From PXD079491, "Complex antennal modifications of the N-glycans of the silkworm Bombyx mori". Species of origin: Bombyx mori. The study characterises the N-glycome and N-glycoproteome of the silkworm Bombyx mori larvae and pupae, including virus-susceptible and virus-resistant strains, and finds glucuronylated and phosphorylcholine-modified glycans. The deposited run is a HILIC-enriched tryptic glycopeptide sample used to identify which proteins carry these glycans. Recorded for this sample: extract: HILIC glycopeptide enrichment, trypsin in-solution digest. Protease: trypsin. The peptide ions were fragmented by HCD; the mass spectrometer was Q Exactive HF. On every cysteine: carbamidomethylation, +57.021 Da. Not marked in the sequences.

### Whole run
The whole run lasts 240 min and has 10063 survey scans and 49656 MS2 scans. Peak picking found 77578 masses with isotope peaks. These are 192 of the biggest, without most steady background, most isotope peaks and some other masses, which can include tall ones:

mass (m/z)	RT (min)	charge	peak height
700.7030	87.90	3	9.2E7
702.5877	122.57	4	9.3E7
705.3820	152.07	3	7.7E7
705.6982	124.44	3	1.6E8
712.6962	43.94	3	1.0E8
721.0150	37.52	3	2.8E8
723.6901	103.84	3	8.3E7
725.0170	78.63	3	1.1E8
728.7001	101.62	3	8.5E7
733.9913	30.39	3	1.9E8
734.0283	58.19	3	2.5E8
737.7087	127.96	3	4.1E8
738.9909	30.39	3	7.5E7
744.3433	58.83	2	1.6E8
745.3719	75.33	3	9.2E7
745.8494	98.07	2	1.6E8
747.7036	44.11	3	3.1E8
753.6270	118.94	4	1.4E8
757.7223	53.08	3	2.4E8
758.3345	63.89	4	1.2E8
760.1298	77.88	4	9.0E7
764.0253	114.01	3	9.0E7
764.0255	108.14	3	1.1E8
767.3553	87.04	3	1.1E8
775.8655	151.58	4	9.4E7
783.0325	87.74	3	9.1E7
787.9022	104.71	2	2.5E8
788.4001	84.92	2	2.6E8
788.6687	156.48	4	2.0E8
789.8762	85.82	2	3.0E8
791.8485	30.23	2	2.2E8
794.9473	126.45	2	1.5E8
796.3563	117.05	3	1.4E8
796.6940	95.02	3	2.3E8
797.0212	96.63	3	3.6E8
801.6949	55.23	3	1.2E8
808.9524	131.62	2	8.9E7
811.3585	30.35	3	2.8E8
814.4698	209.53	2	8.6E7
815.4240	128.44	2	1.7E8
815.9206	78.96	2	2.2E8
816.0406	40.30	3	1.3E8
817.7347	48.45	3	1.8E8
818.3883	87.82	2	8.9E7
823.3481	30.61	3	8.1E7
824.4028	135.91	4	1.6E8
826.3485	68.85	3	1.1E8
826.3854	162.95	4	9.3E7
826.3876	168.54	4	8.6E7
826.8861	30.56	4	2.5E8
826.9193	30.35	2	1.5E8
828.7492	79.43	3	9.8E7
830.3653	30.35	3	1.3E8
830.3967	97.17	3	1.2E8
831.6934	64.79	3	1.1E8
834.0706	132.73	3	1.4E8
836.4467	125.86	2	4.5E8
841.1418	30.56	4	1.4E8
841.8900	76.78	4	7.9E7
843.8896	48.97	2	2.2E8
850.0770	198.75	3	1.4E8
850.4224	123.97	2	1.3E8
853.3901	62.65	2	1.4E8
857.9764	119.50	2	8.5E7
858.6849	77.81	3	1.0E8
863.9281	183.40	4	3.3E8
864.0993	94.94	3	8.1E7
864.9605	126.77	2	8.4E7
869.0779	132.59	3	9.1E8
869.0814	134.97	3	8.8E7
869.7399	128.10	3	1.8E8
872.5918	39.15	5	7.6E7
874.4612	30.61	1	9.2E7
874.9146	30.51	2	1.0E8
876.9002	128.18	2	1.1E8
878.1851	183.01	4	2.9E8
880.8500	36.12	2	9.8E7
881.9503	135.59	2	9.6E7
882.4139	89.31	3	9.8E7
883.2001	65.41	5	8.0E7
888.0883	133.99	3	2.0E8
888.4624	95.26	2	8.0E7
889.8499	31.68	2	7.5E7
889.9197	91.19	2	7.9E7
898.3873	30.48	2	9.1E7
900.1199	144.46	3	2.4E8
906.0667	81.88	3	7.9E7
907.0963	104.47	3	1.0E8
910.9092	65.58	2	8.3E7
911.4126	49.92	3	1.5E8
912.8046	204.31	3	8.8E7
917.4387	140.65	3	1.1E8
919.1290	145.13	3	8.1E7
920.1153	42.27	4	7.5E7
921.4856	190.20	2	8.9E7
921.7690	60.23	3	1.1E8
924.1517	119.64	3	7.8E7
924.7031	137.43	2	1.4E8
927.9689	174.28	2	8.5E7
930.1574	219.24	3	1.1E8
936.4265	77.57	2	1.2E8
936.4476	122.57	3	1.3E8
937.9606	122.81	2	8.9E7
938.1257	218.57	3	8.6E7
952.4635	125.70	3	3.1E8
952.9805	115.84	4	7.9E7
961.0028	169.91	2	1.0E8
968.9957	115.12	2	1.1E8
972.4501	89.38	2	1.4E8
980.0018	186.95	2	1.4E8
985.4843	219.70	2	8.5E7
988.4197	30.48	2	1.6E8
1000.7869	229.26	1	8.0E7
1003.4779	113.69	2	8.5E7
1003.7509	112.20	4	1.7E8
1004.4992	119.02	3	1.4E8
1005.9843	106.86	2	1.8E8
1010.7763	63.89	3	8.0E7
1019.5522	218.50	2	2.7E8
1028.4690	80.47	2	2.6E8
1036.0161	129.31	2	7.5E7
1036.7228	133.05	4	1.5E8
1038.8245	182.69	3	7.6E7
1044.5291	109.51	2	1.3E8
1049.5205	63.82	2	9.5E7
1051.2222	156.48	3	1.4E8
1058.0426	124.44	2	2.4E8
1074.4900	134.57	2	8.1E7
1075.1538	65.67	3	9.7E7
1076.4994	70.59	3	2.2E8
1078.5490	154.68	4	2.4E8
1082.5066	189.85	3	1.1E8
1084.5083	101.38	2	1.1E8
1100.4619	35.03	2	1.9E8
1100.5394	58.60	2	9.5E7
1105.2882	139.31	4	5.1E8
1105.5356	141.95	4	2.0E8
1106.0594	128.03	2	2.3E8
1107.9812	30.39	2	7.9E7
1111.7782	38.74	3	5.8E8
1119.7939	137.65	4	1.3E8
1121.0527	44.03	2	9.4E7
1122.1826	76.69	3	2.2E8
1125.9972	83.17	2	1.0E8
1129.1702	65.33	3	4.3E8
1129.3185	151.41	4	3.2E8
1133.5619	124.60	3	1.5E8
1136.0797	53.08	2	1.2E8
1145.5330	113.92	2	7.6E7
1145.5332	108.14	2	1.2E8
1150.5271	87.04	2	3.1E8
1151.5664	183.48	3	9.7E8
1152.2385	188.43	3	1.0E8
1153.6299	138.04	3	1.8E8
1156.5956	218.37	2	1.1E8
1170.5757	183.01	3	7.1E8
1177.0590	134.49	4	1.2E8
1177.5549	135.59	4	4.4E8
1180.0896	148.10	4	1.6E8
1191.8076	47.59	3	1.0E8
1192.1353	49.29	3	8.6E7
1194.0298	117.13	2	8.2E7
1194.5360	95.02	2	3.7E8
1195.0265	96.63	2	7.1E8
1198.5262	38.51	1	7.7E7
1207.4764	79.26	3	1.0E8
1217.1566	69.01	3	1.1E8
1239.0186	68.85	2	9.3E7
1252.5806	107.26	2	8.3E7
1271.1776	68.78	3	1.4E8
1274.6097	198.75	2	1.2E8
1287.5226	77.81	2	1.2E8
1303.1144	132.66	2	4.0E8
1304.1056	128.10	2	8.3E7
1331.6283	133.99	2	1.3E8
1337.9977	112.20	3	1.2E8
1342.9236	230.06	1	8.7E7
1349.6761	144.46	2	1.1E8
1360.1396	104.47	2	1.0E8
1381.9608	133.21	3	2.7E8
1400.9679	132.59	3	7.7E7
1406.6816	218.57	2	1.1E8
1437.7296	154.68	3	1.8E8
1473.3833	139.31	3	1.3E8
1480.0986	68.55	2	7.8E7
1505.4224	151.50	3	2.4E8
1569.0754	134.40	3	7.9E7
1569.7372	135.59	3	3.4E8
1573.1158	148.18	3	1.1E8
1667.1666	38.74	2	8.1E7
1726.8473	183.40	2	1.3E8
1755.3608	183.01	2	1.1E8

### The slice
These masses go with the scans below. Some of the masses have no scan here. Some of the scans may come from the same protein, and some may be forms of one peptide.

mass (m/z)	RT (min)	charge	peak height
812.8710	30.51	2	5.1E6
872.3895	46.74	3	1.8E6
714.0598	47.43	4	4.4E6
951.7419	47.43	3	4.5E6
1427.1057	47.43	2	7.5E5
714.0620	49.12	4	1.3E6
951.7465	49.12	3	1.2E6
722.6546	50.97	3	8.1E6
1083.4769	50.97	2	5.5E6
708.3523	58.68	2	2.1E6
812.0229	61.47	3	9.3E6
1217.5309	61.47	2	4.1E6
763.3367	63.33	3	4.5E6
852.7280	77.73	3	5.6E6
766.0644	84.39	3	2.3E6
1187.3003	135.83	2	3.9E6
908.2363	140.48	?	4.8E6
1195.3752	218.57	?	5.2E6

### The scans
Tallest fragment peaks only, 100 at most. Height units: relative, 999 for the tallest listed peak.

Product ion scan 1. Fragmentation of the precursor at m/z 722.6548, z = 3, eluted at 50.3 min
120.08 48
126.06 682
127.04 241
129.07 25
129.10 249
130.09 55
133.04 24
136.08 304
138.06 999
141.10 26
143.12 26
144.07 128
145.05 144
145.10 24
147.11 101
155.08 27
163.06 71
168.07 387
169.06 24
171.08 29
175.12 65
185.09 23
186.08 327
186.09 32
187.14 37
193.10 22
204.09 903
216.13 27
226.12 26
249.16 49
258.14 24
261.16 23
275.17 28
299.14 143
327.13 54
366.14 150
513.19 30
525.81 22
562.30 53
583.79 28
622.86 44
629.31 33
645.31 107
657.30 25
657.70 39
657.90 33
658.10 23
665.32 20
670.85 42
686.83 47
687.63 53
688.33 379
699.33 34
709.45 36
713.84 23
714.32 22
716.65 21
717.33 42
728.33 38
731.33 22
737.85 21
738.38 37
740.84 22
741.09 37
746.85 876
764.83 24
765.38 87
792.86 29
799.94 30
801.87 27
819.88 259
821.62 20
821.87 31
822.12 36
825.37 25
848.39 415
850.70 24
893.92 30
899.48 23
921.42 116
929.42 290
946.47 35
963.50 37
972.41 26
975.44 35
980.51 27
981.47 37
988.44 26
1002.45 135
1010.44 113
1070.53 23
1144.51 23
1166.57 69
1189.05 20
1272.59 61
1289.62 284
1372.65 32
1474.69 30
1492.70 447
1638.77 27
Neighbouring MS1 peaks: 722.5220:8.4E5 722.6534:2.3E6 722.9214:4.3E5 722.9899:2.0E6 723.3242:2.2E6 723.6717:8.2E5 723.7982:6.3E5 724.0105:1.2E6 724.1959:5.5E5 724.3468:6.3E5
Identified fragments:
m/z 147.11: y1
m/z 261.16: y2
m/z 562.30: y5
m/z 963.50: y9
m/z 327.13: b2
m/z 513.19: b4
m/z 728.33: b6
m/z 825.37: b7
m/z 129.10: y1-H2O
m/z 130.09: y1-NH3
m/z 946.47: y9-NH3
m/z 299.14: a2
m/z 138.06: ox HexNAc fragment
m/z 144.07: ox HexNAc fragment
m/z 168.07: ox HexNAc-2H2O
m/z 186.08: ox HexNAc-H2O
m/z 204.09: ox HexNAc
m/z 366.14: ox HexHexNAc
m/z 645.31: Y0²⁺
m/z 746.85: Y1²⁺
m/z 819.88: Y1+Fuc²⁺
m/z 848.39: Y2²⁺
m/z 921.42: Y2+Fuc²⁺
m/z 929.42: Y3²⁺
m/z 1010.44: Y4²⁺
m/z 1289.62: Y0
m/z 1492.70: Y1
m/z 1638.77: Y1+Fuc
m/z 216.13: internal SK
m/z 120.08: immonium F
m/z 136.08: immonium Y
Call: YYGESKPFGN[Glycan:HexNAc2Hex2Fuc1]K, probable, 90%

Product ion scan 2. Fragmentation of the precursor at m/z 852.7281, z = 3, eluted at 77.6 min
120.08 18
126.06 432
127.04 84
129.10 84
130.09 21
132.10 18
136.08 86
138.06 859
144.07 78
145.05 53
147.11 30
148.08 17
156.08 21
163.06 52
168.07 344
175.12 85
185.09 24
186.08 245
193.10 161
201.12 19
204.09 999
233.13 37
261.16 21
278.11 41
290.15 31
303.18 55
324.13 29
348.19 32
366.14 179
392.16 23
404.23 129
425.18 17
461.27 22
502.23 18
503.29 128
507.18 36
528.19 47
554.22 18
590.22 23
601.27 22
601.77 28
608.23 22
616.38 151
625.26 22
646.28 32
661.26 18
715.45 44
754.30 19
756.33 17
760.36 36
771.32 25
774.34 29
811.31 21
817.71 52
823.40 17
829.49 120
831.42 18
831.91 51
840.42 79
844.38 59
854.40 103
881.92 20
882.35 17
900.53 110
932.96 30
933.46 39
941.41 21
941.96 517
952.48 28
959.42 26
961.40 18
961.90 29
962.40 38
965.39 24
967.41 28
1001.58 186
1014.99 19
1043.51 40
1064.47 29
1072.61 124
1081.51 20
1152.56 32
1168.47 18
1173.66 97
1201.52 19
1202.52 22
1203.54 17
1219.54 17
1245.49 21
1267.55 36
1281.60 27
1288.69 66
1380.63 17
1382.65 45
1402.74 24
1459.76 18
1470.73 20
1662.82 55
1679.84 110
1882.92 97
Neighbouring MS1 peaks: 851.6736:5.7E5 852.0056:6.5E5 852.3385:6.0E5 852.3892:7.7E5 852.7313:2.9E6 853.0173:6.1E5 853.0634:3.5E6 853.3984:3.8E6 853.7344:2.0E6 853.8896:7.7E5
Identified fragments:
m/z 147.11: y1
m/z 261.16: y2
m/z 348.19: y3
m/z 952.48: b8
m/z 1081.51: b9
m/z 1152.56: b10
m/z 1281.60: b11
m/z 129.10: y1-H2O
m/z 130.09: y1-NH3
Call: ENEKEPPKEAEQESEPQVESNK picked at isotope +1, unlikely, 20%; ENEKEPPKEAEQ[Deamidated]ESEPQVESNK, unlikely, 15%; ENEKEPPKEAEQESEPQ[Deamidated]VESNK, unlikely, 15%
Either deamidation, or the instrument picked a heavier isotope.

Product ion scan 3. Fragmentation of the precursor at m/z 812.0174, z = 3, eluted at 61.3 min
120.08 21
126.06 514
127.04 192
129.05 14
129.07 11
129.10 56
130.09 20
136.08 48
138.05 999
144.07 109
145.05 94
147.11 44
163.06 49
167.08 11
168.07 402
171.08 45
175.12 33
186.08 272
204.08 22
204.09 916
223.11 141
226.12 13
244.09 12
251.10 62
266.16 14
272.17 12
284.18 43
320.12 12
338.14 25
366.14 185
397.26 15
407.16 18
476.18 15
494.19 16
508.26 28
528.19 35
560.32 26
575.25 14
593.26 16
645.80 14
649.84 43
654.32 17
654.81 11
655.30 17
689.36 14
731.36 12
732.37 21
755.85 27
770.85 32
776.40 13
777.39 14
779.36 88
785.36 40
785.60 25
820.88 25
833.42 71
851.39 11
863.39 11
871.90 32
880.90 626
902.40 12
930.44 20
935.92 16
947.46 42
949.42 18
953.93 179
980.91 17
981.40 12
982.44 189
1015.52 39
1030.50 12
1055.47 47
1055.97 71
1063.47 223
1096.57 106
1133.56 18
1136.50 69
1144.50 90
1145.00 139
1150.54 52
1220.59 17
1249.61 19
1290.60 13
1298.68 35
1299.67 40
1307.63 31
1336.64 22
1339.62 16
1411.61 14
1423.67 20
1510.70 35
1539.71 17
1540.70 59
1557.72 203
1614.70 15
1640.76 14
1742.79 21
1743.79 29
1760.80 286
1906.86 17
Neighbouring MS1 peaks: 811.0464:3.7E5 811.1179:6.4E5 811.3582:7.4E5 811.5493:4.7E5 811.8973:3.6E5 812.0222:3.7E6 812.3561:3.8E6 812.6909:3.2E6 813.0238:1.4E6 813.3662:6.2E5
Identified fragments:
m/z 147.11: y1
m/z 284.18: y2
m/z 397.26: y3
m/z 560.32: y4
m/z 689.36: y5
m/z 776.40: y6
m/z 833.42: y7
m/z 947.46: y8
m/z 1133.56: y10
m/z 1220.59: y11
m/z 1307.63: y12
m/z 654.32: y12²⁺
m/z 251.10: b2
m/z 338.14: b3
m/z 1411.61: b13
m/z 129.10: y1-H2O
m/z 130.09: y1-NH3
m/z 266.16: y2-H2O
m/z 930.44: y8-NH3
m/z 1290.60: y12-NH3
m/z 645.80: y12-NH3²⁺
m/z 320.12: b3-H2O
m/z 407.16: b4-H2O
m/z 494.19: b5-H2O
m/z 593.26: b6-H2O
m/z 223.11: a2
m/z 138.05: ox HexNAc fragment
m/z 144.07: ox HexNAc fragment
m/z 168.07: ox HexNAc-2H2O
m/z 186.08: ox HexNAc-H2O
m/z 204.09: ox HexNAc
m/z 366.14: ox HexHexNAc
m/z 528.19: ox Hex2HexNAc
m/z 655.30: Y2³⁺
m/z 779.36: Y0²⁺
m/z 880.90: Y1²⁺
m/z 953.93: Y1+Fuc²⁺
m/z 982.44: Y2²⁺
m/z 1055.47: Y2+Fuc²⁺
m/z 1063.47: Y3²⁺
m/z 1144.50: Y4²⁺
m/z 1557.72: Y0
m/z 1760.80: Y1
m/z 1906.86: Y1+Fuc
m/z 136.08: immonium Y
m/z 1055.97: Y2+Fuc²⁺ 13C
m/z 1145.00: Y4²⁺ 13C
Call: SYSSSVN[Glycan:HexNAc2Hex2Fuc1]GSEYLHK, probable, 90%

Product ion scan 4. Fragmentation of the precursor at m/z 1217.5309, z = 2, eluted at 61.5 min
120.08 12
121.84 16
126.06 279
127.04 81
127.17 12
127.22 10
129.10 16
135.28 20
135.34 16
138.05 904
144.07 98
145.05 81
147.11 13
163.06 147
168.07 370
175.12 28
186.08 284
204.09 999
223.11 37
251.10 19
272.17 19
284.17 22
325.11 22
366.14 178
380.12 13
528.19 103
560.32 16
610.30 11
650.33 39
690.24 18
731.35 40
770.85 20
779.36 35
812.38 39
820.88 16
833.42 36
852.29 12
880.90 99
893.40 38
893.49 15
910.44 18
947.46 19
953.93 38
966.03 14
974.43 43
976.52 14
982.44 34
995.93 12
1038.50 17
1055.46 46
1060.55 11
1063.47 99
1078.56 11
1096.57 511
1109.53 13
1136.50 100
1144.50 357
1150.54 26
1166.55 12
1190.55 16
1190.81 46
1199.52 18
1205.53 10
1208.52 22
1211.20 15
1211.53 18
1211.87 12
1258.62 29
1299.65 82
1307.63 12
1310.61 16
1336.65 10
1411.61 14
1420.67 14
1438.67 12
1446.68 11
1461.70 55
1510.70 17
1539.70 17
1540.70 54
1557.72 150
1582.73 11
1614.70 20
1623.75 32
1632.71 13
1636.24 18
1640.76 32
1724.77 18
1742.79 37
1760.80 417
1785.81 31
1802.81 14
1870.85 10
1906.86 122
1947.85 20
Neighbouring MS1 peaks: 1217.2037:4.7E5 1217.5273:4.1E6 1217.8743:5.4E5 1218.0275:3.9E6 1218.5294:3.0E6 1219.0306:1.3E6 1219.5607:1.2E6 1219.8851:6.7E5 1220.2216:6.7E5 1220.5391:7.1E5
Identified fragments:
m/z 147.11: y1
m/z 284.17: y2
m/z 560.32: y4
m/z 833.42: y7
m/z 947.46: y8
m/z 1307.63: y12
m/z 251.10: b2
m/z 1411.61: b13
m/z 129.10: y1-H2O
m/z 223.11: a2
m/z 138.05: ox HexNAc fragment
m/z 144.07: ox HexNAc fragment
m/z 168.07: ox HexNAc-2H2O
m/z 186.08: ox HexNAc-H2O
m/z 204.09: ox HexNAc
m/z 366.14: ox HexHexNAc
m/z 528.19: ox Hex2HexNAc
m/z 779.36: Y0²⁺
m/z 880.90: Y1²⁺
m/z 953.93: Y1+Fuc²⁺
m/z 982.44: Y2²⁺
m/z 1055.46: Y2+Fuc²⁺
m/z 1063.47: Y3²⁺
m/z 1144.50: Y4²⁺
m/z 1557.72: Y0
m/z 1760.80: Y1
m/z 1906.86: Y1+Fuc
Call: SYSSSVN[Glycan:HexNAc2Hex2Fuc1]GSEYLHK, probable, 90%

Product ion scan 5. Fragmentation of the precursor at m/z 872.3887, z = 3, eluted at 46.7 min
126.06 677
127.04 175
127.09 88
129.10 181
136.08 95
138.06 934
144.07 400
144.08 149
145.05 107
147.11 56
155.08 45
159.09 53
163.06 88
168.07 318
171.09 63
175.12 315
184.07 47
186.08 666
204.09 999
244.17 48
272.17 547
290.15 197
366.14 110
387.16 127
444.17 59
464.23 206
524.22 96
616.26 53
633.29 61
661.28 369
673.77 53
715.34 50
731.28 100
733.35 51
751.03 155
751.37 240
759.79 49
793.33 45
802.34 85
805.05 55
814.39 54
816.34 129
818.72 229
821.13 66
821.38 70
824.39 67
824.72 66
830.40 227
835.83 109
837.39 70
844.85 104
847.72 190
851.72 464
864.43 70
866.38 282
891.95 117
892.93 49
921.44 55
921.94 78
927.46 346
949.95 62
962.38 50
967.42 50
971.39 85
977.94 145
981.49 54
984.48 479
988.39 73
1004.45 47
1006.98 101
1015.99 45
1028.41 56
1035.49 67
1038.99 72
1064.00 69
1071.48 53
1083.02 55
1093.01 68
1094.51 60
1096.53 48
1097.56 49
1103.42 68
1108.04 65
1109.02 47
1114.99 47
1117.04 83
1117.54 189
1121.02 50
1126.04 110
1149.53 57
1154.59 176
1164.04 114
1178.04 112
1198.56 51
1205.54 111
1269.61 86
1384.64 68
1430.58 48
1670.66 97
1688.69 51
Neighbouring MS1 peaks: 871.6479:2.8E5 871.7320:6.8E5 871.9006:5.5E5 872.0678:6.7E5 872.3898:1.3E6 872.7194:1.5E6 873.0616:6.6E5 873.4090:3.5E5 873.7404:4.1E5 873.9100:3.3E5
Identified fragments:
m/z 175.12: y1
m/z 733.35: y7
m/z 830.40: y8
m/z 927.46: y9
m/z 464.23: y9²⁺
m/z 984.48: y10
m/z 1097.56: y11
m/z 1154.59: y12
m/z 1269.61: y13
m/z 1384.64: y14
m/z 814.39: y16²⁺
m/z 977.94: y19²⁺
m/z 1114.99: y21²⁺
m/z 387.16: b3
m/z 524.22: b4
m/z 661.28: b5
m/z 988.39: b8
m/z 1103.42: b9
m/z 616.26: b10²⁺
m/z 673.77: b11²⁺
m/z 731.28: b12²⁺
m/z 759.79: b13²⁺
m/z 816.34: b14²⁺
m/z 1688.69: b15
m/z 844.85: b15²⁺
m/z 715.34: y7-H2O
m/z 633.29: a5
m/z 866.38: p-H2O³⁺
Call: DRDHHPDDDKDDGLGPPGETAAER, confident, 99%

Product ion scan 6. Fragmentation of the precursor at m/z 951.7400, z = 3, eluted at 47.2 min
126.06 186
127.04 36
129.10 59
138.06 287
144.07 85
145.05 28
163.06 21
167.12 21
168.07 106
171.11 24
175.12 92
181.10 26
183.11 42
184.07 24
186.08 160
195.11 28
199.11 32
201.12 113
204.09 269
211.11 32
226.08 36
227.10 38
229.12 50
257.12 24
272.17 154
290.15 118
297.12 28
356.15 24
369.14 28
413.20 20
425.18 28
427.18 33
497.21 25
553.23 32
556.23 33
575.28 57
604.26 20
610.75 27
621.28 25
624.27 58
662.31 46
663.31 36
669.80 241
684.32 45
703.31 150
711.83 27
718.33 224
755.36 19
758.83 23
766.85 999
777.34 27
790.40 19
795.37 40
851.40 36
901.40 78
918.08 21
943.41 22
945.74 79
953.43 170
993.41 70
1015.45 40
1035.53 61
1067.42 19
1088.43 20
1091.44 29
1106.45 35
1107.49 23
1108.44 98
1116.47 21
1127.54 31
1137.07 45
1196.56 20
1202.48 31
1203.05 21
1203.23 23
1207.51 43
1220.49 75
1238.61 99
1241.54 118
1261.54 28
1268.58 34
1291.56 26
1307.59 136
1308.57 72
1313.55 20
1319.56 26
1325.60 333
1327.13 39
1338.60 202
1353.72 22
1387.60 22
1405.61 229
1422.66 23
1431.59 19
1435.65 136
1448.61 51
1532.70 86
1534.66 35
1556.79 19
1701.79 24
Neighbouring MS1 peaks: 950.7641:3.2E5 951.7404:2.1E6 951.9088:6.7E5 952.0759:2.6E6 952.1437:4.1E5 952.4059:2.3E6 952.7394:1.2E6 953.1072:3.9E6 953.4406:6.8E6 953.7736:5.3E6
Identified fragments:
m/z 175.12: y1
m/z 290.15: y2
m/z 662.31: y5
m/z 777.34: y6
m/z 993.41: y8
m/z 497.21: y8²⁺
m/z 1108.44: y9
m/z 1207.51: y10
m/z 604.26: y10²⁺
m/z 1405.61: y12
m/z 703.31: y12²⁺
m/z 1534.66: y13
m/z 229.12: b2
m/z 1106.45: b10
m/z 1220.49: b11
m/z 610.75: b11²⁺
m/z 1319.56: b12
m/z 1448.61: b13
m/z 1387.60: y12-H2O
m/z 758.83: y13-H2O²⁺
m/z 211.11: b2-H2O
m/z 427.18: b4-H2O
m/z 1202.48: b11-H2O
m/z 1431.59: b13-NH3
m/z 201.12: a2
m/z 945.74: p-H2O³⁺
m/z 413.20: internal PTVD
Call: EVESSDKDSENVEPTVDSEDKEDDR, confident, 99%

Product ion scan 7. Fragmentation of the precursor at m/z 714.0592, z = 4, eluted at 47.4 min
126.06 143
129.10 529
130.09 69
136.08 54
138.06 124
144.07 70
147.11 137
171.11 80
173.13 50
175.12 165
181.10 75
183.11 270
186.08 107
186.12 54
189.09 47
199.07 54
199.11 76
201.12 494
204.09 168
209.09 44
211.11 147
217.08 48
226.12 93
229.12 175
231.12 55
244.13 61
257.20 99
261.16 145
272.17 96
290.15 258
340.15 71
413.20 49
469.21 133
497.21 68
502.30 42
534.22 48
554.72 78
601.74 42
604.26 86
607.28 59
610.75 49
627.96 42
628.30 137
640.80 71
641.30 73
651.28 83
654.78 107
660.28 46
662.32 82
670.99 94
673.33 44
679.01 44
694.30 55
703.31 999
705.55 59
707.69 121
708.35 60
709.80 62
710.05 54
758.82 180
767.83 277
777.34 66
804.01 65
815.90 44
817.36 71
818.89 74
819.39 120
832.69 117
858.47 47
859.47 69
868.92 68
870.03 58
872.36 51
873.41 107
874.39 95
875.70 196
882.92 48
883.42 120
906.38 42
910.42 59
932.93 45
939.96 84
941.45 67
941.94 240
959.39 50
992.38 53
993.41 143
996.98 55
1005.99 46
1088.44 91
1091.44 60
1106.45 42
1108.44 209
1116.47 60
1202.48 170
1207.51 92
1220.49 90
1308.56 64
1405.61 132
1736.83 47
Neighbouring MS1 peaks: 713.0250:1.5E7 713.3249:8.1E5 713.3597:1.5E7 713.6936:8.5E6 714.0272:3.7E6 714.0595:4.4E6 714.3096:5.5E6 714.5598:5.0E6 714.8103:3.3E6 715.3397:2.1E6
Same neutral mass as scan 6, in a different charge state and at about the same time. Shared peaks include that scan's y6, y8, y8²⁺, y9, y10, y10²⁺, y12 and y12²⁺.
Identified fragments:
m/z 175.12: y1
m/z 290.15: y2
m/z 534.22: y4
m/z 662.32: y5
m/z 777.34: y6
m/z 906.38: y7
m/z 993.41: y8
m/z 497.21: y8²⁺
m/z 1108.44: y9
m/z 554.72: y9²⁺
m/z 1207.51: y10
m/z 604.26: y10²⁺
m/z 1308.56: y11
m/z 654.78: y11²⁺
m/z 1405.61: y12
m/z 703.31: y12²⁺
m/z 469.21: y12³⁺
m/z 767.83: y13²⁺
m/z 817.36: y14²⁺
m/z 874.39: y15²⁺
m/z 832.69: y22³⁺
m/z 875.70: y23³⁺
m/z 229.12: b2
m/z 1106.45: b10
m/z 1220.49: b11
m/z 610.75: b11²⁺
m/z 660.28: b12²⁺
m/z 694.30: y12-H2O²⁺
m/z 758.82: y13-H2O²⁺
m/z 211.11: b2-H2O
m/z 340.15: b3-H2O
m/z 872.36: b8-H2O
m/z 959.39: b9-H2O
m/z 1088.44: b10-H2O
m/z 1202.48: b11-H2O
m/z 601.74: b11-H2O²⁺
m/z 651.28: b12-H2O²⁺
m/z 201.12: a2
m/z 709.80: p-NH3⁴⁺
m/z 171.11: internal PT-CO
m/z 181.10: internal PT-H2O
m/z 189.09: internal ES-CO
m/z 199.07: internal ES-H2O
m/z 199.11: internal PT
m/z 217.08: internal ES
m/z 244.13: internal DK
m/z 413.20: internal PTVD
m/z 710.05: p-NH3⁴⁺ 13C
Call: EVESSDKDSENVEPTVDSEDKEDDR, confident, 99%

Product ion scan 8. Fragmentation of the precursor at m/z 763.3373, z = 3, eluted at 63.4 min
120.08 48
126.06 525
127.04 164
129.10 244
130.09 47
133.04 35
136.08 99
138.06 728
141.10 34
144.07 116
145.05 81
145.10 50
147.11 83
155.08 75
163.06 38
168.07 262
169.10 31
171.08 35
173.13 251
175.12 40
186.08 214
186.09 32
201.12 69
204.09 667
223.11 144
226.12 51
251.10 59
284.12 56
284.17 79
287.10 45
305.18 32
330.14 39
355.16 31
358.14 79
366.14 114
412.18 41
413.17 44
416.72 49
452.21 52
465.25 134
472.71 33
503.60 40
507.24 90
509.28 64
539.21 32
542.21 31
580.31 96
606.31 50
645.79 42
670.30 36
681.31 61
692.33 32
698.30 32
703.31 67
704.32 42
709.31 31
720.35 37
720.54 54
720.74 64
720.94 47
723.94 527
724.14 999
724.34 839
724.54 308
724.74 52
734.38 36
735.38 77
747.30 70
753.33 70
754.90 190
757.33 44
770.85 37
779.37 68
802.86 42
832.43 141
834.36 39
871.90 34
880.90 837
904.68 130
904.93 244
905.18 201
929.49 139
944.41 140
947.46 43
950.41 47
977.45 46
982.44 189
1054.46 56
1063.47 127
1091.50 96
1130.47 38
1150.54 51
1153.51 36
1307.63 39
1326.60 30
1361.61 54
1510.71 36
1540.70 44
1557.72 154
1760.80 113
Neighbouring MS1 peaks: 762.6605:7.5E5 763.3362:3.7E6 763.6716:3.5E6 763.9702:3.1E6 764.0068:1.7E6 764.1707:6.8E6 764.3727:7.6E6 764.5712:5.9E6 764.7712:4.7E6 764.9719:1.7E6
Identified fragments:
m/z 147.11: y1
m/z 284.17: y2
m/z 947.46: y8
m/z 1307.63: y12
m/z 251.10: b2
m/z 129.10: y1-H2O
m/z 130.09: y1-NH3
m/z 223.11: a2
m/z 138.06: ox HexNAc fragment
m/z 144.07: ox HexNAc fragment
m/z 168.07: ox HexNAc-2H2O
m/z 186.08: ox HexNAc-H2O
m/z 204.09: ox HexNAc
m/z 366.14: ox HexHexNAc
m/z 709.31: Y3³⁺
m/z 779.37: Y0²⁺
m/z 880.90: Y1²⁺
m/z 982.44: Y2²⁺
m/z 1063.47: Y3²⁺
m/z 1557.72: Y0
m/z 1760.80: Y1
m/z 136.08: immonium Y
Call: SYSSSVN[Glycan:HexNAc2Hex2]GSEYLHK, probable, 90%

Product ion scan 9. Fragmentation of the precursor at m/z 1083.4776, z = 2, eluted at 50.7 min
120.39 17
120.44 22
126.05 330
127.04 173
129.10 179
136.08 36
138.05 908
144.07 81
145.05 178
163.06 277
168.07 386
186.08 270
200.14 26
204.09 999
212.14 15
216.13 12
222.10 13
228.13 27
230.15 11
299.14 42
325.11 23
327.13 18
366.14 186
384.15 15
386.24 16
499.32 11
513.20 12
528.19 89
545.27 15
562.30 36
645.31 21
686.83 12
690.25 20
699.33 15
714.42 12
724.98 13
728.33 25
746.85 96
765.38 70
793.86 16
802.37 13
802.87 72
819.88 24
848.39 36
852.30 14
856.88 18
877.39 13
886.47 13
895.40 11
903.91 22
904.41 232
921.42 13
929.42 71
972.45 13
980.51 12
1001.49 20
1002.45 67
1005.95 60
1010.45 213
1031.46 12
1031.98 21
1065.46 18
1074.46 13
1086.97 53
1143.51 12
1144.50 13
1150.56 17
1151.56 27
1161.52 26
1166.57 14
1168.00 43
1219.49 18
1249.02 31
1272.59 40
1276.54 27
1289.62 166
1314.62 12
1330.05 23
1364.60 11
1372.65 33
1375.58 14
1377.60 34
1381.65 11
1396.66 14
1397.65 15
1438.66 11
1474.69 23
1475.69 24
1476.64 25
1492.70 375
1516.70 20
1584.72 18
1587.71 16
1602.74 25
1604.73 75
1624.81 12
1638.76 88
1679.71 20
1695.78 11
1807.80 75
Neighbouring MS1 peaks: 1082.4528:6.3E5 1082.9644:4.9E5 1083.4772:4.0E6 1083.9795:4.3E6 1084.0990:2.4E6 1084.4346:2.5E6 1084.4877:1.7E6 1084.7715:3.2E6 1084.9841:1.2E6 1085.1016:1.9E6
Identified fragments:
m/z 562.30: y5
m/z 327.13: b2
m/z 384.15: b3
m/z 513.20: b4
m/z 728.33: b6
m/z 972.45: b8
m/z 1143.51: b10
m/z 129.10: y1-H2O
m/z 545.27: y5-NH3
m/z 299.14: a2
m/z 138.05: ox HexNAc fragment
m/z 144.07: ox HexNAc fragment
m/z 168.07: ox HexNAc-2H2O
m/z 186.08: ox HexNAc-H2O
m/z 204.09: ox HexNAc
m/z 366.14: ox HexHexNAc
m/z 528.19: ox Hex2HexNAc
m/z 645.31: Y0²⁺
m/z 746.85: Y1²⁺
m/z 819.88: Y1+Fuc²⁺
m/z 848.39: Y2²⁺
m/z 921.42: Y2+Fuc²⁺
m/z 929.42: Y3²⁺
m/z 1010.45: Y4²⁺
m/z 1289.62: Y0
m/z 1492.70: Y1
m/z 1638.76: Y1+Fuc
m/z 1695.78: Y2
m/z 216.13: internal SK
m/z 136.08: immonium Y
Call: YYGESKPFGN[Glycan:HexNAc2Hex2Fuc1]K, probable, 90%

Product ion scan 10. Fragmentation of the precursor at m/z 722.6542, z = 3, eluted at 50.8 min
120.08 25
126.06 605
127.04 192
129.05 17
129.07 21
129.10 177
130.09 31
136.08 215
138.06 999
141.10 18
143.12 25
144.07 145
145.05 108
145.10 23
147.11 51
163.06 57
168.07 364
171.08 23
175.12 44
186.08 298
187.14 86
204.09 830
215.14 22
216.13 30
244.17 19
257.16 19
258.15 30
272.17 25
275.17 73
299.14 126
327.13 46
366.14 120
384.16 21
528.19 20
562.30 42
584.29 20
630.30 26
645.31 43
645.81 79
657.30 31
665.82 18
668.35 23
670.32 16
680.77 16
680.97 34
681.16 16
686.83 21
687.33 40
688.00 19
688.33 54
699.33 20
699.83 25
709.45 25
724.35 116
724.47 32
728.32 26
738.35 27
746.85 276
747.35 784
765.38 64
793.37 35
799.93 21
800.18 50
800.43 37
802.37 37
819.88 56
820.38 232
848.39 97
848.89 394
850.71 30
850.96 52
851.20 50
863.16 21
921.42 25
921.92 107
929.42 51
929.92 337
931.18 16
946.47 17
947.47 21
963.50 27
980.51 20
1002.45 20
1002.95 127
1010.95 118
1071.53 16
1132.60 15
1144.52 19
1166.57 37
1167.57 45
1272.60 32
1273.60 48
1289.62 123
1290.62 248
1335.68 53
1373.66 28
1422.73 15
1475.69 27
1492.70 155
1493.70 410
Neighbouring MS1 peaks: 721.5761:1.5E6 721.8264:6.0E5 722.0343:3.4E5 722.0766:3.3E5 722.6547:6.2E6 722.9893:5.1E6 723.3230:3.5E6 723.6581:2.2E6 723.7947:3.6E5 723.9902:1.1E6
Identified fragments:
m/z 147.11: y1
m/z 562.30: y5
m/z 963.50: y9
m/z 327.13: b2
m/z 384.16: b3
m/z 728.32: b6
m/z 129.10: y1-H2O
m/z 130.09: y1-NH3
m/z 946.47: y9-NH3
m/z 299.14: a2
m/z 138.06: ox HexNAc fragment
m/z 144.07: ox HexNAc fragment
m/z 168.07: ox HexNAc-2H2O
m/z 186.08: ox HexNAc-H2O
m/z 204.09: ox HexNAc
m/z 366.14: ox HexHexNAc
m/z 528.19: ox Hex2HexNAc
m/z 645.31: Y0²⁺
m/z 746.85: Y1²⁺
m/z 819.88: Y1+Fuc²⁺
m/z 848.39: Y2²⁺
m/z 921.42: Y2+Fuc²⁺
m/z 929.42: Y3²⁺
m/z 1289.62: Y0
m/z 1492.70: Y1
m/z 216.13: internal SK
m/z 120.08: immonium F
m/z 136.08: immonium Y
Call: YYGESKPFGN[Glycan:HexNAc2Hex2Fuc1]K, probable, 90%

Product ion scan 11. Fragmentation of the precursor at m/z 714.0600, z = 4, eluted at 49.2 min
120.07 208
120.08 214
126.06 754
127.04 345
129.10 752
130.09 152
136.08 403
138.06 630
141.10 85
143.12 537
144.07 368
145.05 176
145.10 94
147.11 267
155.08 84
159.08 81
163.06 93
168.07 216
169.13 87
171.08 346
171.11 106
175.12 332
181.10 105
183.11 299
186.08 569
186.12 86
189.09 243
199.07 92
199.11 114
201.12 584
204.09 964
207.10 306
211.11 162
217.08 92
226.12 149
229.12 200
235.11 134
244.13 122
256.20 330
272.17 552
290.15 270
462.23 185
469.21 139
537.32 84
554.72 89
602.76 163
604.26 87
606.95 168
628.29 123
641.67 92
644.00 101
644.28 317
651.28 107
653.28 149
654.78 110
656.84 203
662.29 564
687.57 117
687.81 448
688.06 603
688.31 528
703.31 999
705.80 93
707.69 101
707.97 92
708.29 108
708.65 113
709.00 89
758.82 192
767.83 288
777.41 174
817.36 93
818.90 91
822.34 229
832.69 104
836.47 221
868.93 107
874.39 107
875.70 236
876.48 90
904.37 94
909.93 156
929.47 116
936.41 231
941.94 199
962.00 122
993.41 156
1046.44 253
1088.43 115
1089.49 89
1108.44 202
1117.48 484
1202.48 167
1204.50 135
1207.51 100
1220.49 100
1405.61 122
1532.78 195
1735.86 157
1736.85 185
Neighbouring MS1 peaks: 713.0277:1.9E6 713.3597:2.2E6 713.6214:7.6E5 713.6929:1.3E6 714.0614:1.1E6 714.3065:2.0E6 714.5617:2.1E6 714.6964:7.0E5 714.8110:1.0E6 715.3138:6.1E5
The same precursor as scan 7, but 2 min later. Recurring here: that scan's y12, y12²⁺, y12³⁺, y13²⁺, y14²⁺, y15²⁺, y22³⁺ and y23³⁺.
Identified fragments:
m/z 175.12: y1
m/z 290.15: y2
m/z 993.41: y8
m/z 1108.44: y9
m/z 554.72: y9²⁺
m/z 1207.51: y10
m/z 604.26: y10²⁺
m/z 654.78: y11²⁺
m/z 1405.61: y12
m/z 703.31: y12²⁺
m/z 469.21: y12³⁺
m/z 767.83: y13²⁺
m/z 817.36: y14²⁺
m/z 874.39: y15²⁺
m/z 832.69: y22³⁺
m/z 875.70: y23³⁺
m/z 229.12: b2
m/z 1220.49: b11
m/z 758.82: y13-H2O²⁺
m/z 211.11: b2-H2O
m/z 1088.43: b10-H2O
m/z 1202.48: b11-H2O
m/z 651.28: b12-H2O²⁺
m/z 201.12: a2
Call: EVESSDKDSENVEPTVDSEDKEDDR, confident, 99%

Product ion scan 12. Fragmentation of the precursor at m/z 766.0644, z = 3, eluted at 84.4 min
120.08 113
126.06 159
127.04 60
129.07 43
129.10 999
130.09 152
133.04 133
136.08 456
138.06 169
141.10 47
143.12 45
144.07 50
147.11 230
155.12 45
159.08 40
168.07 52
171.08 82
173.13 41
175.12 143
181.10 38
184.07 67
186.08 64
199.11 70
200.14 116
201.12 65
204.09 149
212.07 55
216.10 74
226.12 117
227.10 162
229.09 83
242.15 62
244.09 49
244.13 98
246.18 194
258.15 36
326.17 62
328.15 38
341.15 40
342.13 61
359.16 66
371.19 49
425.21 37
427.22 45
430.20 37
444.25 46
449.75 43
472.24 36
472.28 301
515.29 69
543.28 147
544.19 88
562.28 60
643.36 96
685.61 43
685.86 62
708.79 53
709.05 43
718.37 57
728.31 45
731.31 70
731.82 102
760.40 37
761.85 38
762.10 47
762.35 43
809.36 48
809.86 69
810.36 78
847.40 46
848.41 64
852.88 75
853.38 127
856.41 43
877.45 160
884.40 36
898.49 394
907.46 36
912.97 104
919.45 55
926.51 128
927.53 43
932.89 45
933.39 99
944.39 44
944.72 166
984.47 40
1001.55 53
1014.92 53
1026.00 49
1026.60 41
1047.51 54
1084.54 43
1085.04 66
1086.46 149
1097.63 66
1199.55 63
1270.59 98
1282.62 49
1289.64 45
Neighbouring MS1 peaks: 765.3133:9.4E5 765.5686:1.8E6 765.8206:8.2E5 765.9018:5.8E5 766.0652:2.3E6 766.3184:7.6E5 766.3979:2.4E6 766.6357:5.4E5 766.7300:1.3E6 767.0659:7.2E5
Identified fragments:
m/z 147.11: y1
m/z 246.18: y2
m/z 472.28: y4
m/z 898.49: y8
m/z 449.75: y8²⁺
m/z 1097.63: y10
m/z 877.45: y16²⁺
m/z 912.97: y17²⁺
m/z 1084.54: y20²⁺
m/z 244.13: b2
m/z 359.16: b3
m/z 472.24: b4
m/z 543.28: b5
m/z 884.40: b8
m/z 1086.46: b10
m/z 1199.55: b11
m/z 1270.59: b12
m/z 1026.00: b19²⁺
m/z 129.10: y1-H2O
m/z 130.09: y1-NH3
m/z 226.12: b2-H2O
m/z 227.10: b2-NH3
m/z 341.15: b3-H2O
m/z 342.13: b3-NH3
m/z 171.08: b3-H2O²⁺
m/z 444.25: a4
m/z 515.29: a5
m/z 856.41: a8
m/z 326.17: internal VPE
m/z 328.15: internal PET
m/z 427.22: internal PETV
m/z 544.19: internal PEDSD
m/z 1085.04: y20²⁺ 13C
Call: KDDIAPEDSDIAKPETVPEVK, confident, 99%
Probably mixed in: NNPQGCLSCYCSGVTSECHEGVHYSR/4 at m/z 765.32, with y1 175.12, b2 229.09, y3 425.21, y4 562.28, y6 718.37, y7 847.40, y8 984.47

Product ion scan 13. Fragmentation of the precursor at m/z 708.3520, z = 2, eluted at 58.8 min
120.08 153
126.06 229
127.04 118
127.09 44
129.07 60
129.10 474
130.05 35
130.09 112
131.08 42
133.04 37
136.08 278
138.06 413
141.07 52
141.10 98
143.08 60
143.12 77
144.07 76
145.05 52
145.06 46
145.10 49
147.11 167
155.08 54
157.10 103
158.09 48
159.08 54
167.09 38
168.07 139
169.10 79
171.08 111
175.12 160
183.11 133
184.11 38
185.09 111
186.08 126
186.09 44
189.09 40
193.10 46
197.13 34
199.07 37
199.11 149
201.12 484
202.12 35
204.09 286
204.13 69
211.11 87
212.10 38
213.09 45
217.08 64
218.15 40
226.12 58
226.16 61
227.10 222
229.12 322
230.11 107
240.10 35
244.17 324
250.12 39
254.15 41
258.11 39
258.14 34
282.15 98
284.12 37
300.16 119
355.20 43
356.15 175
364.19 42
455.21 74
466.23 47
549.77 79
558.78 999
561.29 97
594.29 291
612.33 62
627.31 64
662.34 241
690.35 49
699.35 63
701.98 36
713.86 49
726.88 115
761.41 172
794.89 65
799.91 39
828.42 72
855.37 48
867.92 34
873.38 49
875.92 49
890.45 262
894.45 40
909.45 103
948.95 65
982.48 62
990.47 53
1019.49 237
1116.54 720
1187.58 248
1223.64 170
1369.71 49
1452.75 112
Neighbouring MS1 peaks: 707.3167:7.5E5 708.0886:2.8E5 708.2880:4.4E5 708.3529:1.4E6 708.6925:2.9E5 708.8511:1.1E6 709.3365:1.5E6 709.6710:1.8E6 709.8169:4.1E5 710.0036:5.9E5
Identified fragments:
m/z 147.11: y1
m/z 244.17: y2
m/z 561.29: y5
m/z 662.34: y6
m/z 761.41: y7
m/z 890.45: y8
m/z 1019.49: y9
m/z 1116.54: y10
m/z 558.78: y10²⁺
m/z 1187.58: y11
m/z 594.29: y11²⁺
m/z 229.12: b2
m/z 300.16: b3
m/z 129.10: y1-H2O
m/z 130.09: y1-NH3
m/z 226.16: y2-H2O
m/z 355.20: y3-H2O
m/z 549.77: y10-H2O²⁺
m/z 211.11: b2-H2O
m/z 282.15: b3-H2O
m/z 201.12: a2
m/z 141.10: internal AP-CO
m/z 169.10: internal AP
m/z 171.08: internal TS-H2O
m/z 189.09: internal TS
m/z 199.11: internal PE-CO
m/z 227.10: internal PE
m/z 356.15: internal PEE
m/z 455.21: internal PEEV
Call: EVAPEEVTSTEPK, confident, 99%

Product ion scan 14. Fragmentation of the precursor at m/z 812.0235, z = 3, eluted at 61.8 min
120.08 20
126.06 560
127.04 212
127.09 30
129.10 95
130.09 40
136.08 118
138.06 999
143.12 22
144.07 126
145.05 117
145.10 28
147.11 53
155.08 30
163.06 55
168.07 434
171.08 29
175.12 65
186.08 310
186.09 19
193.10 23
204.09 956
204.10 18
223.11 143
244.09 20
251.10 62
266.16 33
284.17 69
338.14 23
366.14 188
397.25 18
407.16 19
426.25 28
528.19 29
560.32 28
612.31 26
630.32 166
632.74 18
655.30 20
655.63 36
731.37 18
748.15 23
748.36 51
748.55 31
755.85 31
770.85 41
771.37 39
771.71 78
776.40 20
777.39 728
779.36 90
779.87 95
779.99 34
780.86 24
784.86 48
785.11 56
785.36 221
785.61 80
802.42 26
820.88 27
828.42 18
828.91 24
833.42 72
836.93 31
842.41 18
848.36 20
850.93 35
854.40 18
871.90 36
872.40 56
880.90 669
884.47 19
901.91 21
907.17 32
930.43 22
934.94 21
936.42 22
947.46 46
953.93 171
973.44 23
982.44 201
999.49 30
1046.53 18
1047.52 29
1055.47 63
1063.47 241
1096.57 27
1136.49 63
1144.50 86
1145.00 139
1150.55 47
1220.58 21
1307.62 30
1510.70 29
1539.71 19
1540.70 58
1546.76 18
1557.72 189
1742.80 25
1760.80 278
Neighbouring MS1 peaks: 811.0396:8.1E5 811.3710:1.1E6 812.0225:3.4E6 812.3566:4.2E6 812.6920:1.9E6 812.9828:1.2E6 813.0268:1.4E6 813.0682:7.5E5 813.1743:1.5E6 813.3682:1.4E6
Identified fragments:
m/z 147.11: y1
m/z 284.17: y2
m/z 397.25: y3
m/z 560.32: y4
m/z 776.40: y6
m/z 833.42: y7
m/z 947.46: y8
m/z 1046.53: y9
m/z 1220.58: y11
m/z 1307.62: y12
m/z 251.10: b2
m/z 338.14: b3
m/z 129.10: y1-H2O
m/z 130.09: y1-NH3
m/z 266.16: y2-H2O
m/z 930.43: y8-NH3
m/z 407.16: b4-H2O
m/z 223.11: a2
m/z 138.06: ox HexNAc fragment
m/z 144.07: ox HexNAc fragment
m/z 168.07: ox HexNAc-2H2O
m/z 186.08: ox HexNAc-H2O
m/z 204.09: ox HexNAc
m/z 366.14: ox HexHexNAc
m/z 528.19: ox Hex2HexNAc
m/z 655.30: Y2³⁺
m/z 779.36: Y0²⁺
m/z 880.90: Y1²⁺
m/z 953.93: Y1+Fuc²⁺
m/z 982.44: Y2²⁺
m/z 1055.47: Y2+Fuc²⁺
m/z 1063.47: Y3²⁺
m/z 1144.50: Y4²⁺
m/z 1557.72: Y0
m/z 1760.80: Y1
m/z 136.08: immonium Y
m/z 655.63: Y2³⁺ 13C
m/z 779.87: Y0²⁺ 13C
m/z 1145.00: Y4²⁺ 13C
Call: SYSSSVN[Glycan:HexNAc2Hex2Fuc1]GSEYLHK, probable, 90%

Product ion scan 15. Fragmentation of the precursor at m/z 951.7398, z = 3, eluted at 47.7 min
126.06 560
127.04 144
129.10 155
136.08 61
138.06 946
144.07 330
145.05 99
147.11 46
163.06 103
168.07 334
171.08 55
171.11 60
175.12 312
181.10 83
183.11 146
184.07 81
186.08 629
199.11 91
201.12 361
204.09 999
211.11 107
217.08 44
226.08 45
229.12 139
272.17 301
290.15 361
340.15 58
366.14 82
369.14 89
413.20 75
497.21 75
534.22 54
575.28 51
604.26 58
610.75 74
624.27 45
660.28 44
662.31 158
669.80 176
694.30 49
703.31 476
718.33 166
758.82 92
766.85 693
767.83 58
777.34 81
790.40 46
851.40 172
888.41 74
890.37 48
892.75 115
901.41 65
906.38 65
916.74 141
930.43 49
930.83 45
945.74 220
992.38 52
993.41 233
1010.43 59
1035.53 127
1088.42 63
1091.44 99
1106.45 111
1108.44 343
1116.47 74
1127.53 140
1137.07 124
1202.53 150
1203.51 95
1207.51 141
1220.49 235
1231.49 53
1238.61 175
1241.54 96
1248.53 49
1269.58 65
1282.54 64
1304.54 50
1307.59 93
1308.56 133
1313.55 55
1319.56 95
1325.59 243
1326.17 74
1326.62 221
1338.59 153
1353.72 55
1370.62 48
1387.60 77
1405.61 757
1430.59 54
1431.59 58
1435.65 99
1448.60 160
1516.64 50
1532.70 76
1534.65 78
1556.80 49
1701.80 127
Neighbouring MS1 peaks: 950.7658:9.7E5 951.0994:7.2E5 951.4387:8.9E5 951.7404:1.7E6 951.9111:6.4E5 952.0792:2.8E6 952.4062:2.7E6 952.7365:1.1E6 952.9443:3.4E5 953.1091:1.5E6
Same precursor as scan 6. Recurring here: scan 6's y8, y8²⁺, y9, y10, y10²⁺, y12, y12²⁺ and y13.
Identified fragments:
m/z 175.12: y1
m/z 290.15: y2
m/z 534.22: y4
m/z 662.31: y5
m/z 777.34: y6
m/z 906.38: y7
m/z 993.41: y8
m/z 497.21: y8²⁺
m/z 1108.44: y9
m/z 1207.51: y10
m/z 604.26: y10²⁺
m/z 1308.56: y11
m/z 1405.61: y12
m/z 703.31: y12²⁺
m/z 1534.65: y13
m/z 767.83: y13²⁺
m/z 1248.53: y22²⁺
m/z 229.12: b2
m/z 890.37: b8
m/z 1106.45: b10
m/z 1220.49: b11
m/z 610.75: b11²⁺
m/z 1319.56: b12
m/z 660.28: b12²⁺
m/z 1448.60: b13
m/z 1282.54: b23²⁺
m/z 1387.60: y12-H2O
m/z 694.30: y12-H2O²⁺
m/z 1516.64: y13-H2O
m/z 758.82: y13-H2O²⁺
m/z 1304.54: y23-NH3²⁺
m/z 211.11: b2-H2O
m/z 340.15: b3-H2O
m/z 1430.59: b13-H2O
m/z 201.12: a2
m/z 945.74: p-H2O³⁺
m/z 413.20: internal PTVD
m/z 1431.59: b13-H2O 13C
Call: EVESSDKDSENVEPTVDSEDKEDDR, confident, 99%

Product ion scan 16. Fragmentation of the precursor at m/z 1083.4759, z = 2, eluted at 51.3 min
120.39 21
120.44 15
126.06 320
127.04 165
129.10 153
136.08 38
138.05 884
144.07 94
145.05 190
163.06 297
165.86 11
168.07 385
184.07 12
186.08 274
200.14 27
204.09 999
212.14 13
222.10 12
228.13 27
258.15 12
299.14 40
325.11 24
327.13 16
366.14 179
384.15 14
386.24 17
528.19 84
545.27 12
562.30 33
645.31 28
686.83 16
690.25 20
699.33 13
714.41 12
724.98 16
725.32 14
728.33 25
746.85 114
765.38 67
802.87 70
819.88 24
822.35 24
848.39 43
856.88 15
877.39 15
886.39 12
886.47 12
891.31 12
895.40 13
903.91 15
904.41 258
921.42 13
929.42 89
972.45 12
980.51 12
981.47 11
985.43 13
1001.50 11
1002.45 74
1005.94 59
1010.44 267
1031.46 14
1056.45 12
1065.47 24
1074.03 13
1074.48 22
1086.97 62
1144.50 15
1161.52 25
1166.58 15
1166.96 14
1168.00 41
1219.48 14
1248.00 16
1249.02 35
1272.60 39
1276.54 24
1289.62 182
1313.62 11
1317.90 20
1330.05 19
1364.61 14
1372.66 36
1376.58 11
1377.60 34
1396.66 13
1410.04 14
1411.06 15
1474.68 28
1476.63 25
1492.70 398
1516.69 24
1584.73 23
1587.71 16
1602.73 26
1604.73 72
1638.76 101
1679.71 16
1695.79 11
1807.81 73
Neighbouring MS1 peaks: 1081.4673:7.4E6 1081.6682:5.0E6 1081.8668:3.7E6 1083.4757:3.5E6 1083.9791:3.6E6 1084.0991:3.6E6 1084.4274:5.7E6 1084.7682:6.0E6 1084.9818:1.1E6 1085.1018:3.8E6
Identified fragments:
m/z 562.30: y5
m/z 327.13: b2
m/z 384.15: b3
m/z 728.33: b6
m/z 972.45: b8
m/z 129.10: y1-H2O
m/z 545.27: y5-NH3
m/z 299.14: a2
m/z 138.05: ox HexNAc fragment
m/z 144.07: ox HexNAc fragment
m/z 168.07: ox HexNAc-2H2O
m/z 186.08: ox HexNAc-H2O
m/z 204.09: ox HexNAc
m/z 366.14: ox HexHexNAc
m/z 528.19: ox Hex2HexNAc
m/z 645.31: Y0²⁺
m/z 746.85: Y1²⁺
m/z 819.88: Y1+Fuc²⁺
m/z 848.39: Y2²⁺
m/z 921.42: Y2+Fuc²⁺
m/z 929.42: Y3²⁺
m/z 1010.44: Y4²⁺
m/z 1289.62: Y0
m/z 1492.70: Y1
m/z 1638.76: Y1+Fuc
m/z 1695.79: Y2
m/z 136.08: immonium Y
Call: YYGESKPFGN[Glycan:HexNAc2Hex2Fuc1]K, probable, 90%

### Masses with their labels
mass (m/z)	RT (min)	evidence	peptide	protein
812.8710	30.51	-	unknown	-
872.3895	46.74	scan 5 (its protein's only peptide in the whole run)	DRDHHPDDDKDDGLGPPGETAAER	Branchpoint-bridging protein (A0A8R2LVJ7) (rests on one peptide)
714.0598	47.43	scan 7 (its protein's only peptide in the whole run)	EVESSDKDSENVEPTVDSEDKEDDR	PWWP domain-containing protein (A0A8R2GB75) (rests on one peptide)
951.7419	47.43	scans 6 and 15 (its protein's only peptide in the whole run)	EVESSDKDSENVEPTVDSEDKEDDR	PWWP domain-containing protein (A0A8R2GB75) (rests on one peptide)
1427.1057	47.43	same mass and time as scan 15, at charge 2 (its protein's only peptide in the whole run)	EVESSDKDSENVEPTVDSEDKEDDR	PWWP domain-containing protein (A0A8R2GB75) (rests on one peptide)
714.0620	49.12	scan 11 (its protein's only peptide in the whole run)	EVESSDKDSENVEPTVDSEDKEDDR	PWWP domain-containing protein (A0A8R2GB75) (rests on one peptide)
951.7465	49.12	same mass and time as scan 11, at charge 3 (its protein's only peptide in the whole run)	EVESSDKDSENVEPTVDSEDKEDDR	PWWP domain-containing protein (A0A8R2GB75) (rests on one peptide)
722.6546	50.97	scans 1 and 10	YYGESKPFGN[Glycan:HexNAc2Hex2Fuc1]K	Lysosomal Pro-X carboxypeptidase (A0A8R2AID8)
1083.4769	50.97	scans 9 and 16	YYGESKPFGN[Glycan:HexNAc2Hex2Fuc1]K	Lysosomal Pro-X carboxypeptidase (A0A8R2AID8)
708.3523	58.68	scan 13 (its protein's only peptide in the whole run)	EVAPEEVTSTEPK	Uncharacterized protein (A0A8R2AR99) (rests on one peptide)
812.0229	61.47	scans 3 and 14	SYSSSVN[Glycan:HexNAc2Hex2Fuc1]GSEYLHK	Lysosomal Pro-X carboxypeptidase (A0A8R2AID8)
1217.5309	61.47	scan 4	SYSSSVN[Glycan:HexNAc2Hex2Fuc1]GSEYLHK	Lysosomal Pro-X carboxypeptidase (A0A8R2AID8)
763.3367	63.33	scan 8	SYSSSVN[Glycan:HexNAc2Hex2]GSEYLHK	Lysosomal Pro-X carboxypeptidase (A0A8R2AID8)
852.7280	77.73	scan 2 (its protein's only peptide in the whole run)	ENEKEPPKEAEQESEPQVESNK picked at isotope +1 (only a guess)	PWWP domain-containing protein (A0A8R2GB75), if the peptide is right (rests on one peptide)
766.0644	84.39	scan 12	KDDIAPEDSDIAKPETVPEVK	Uncharacterized protein (A0A8R2GCP9)
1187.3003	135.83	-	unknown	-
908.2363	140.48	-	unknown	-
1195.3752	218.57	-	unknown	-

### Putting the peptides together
- Scans 1, 3, 4, 8, 9, 10, 14 and 16: 2 peptides of Lysosomal Pro-X carboxypeptidase (A0A8R2AID8). These scans cover residues 98-108 and 217-230 of its 471 residues.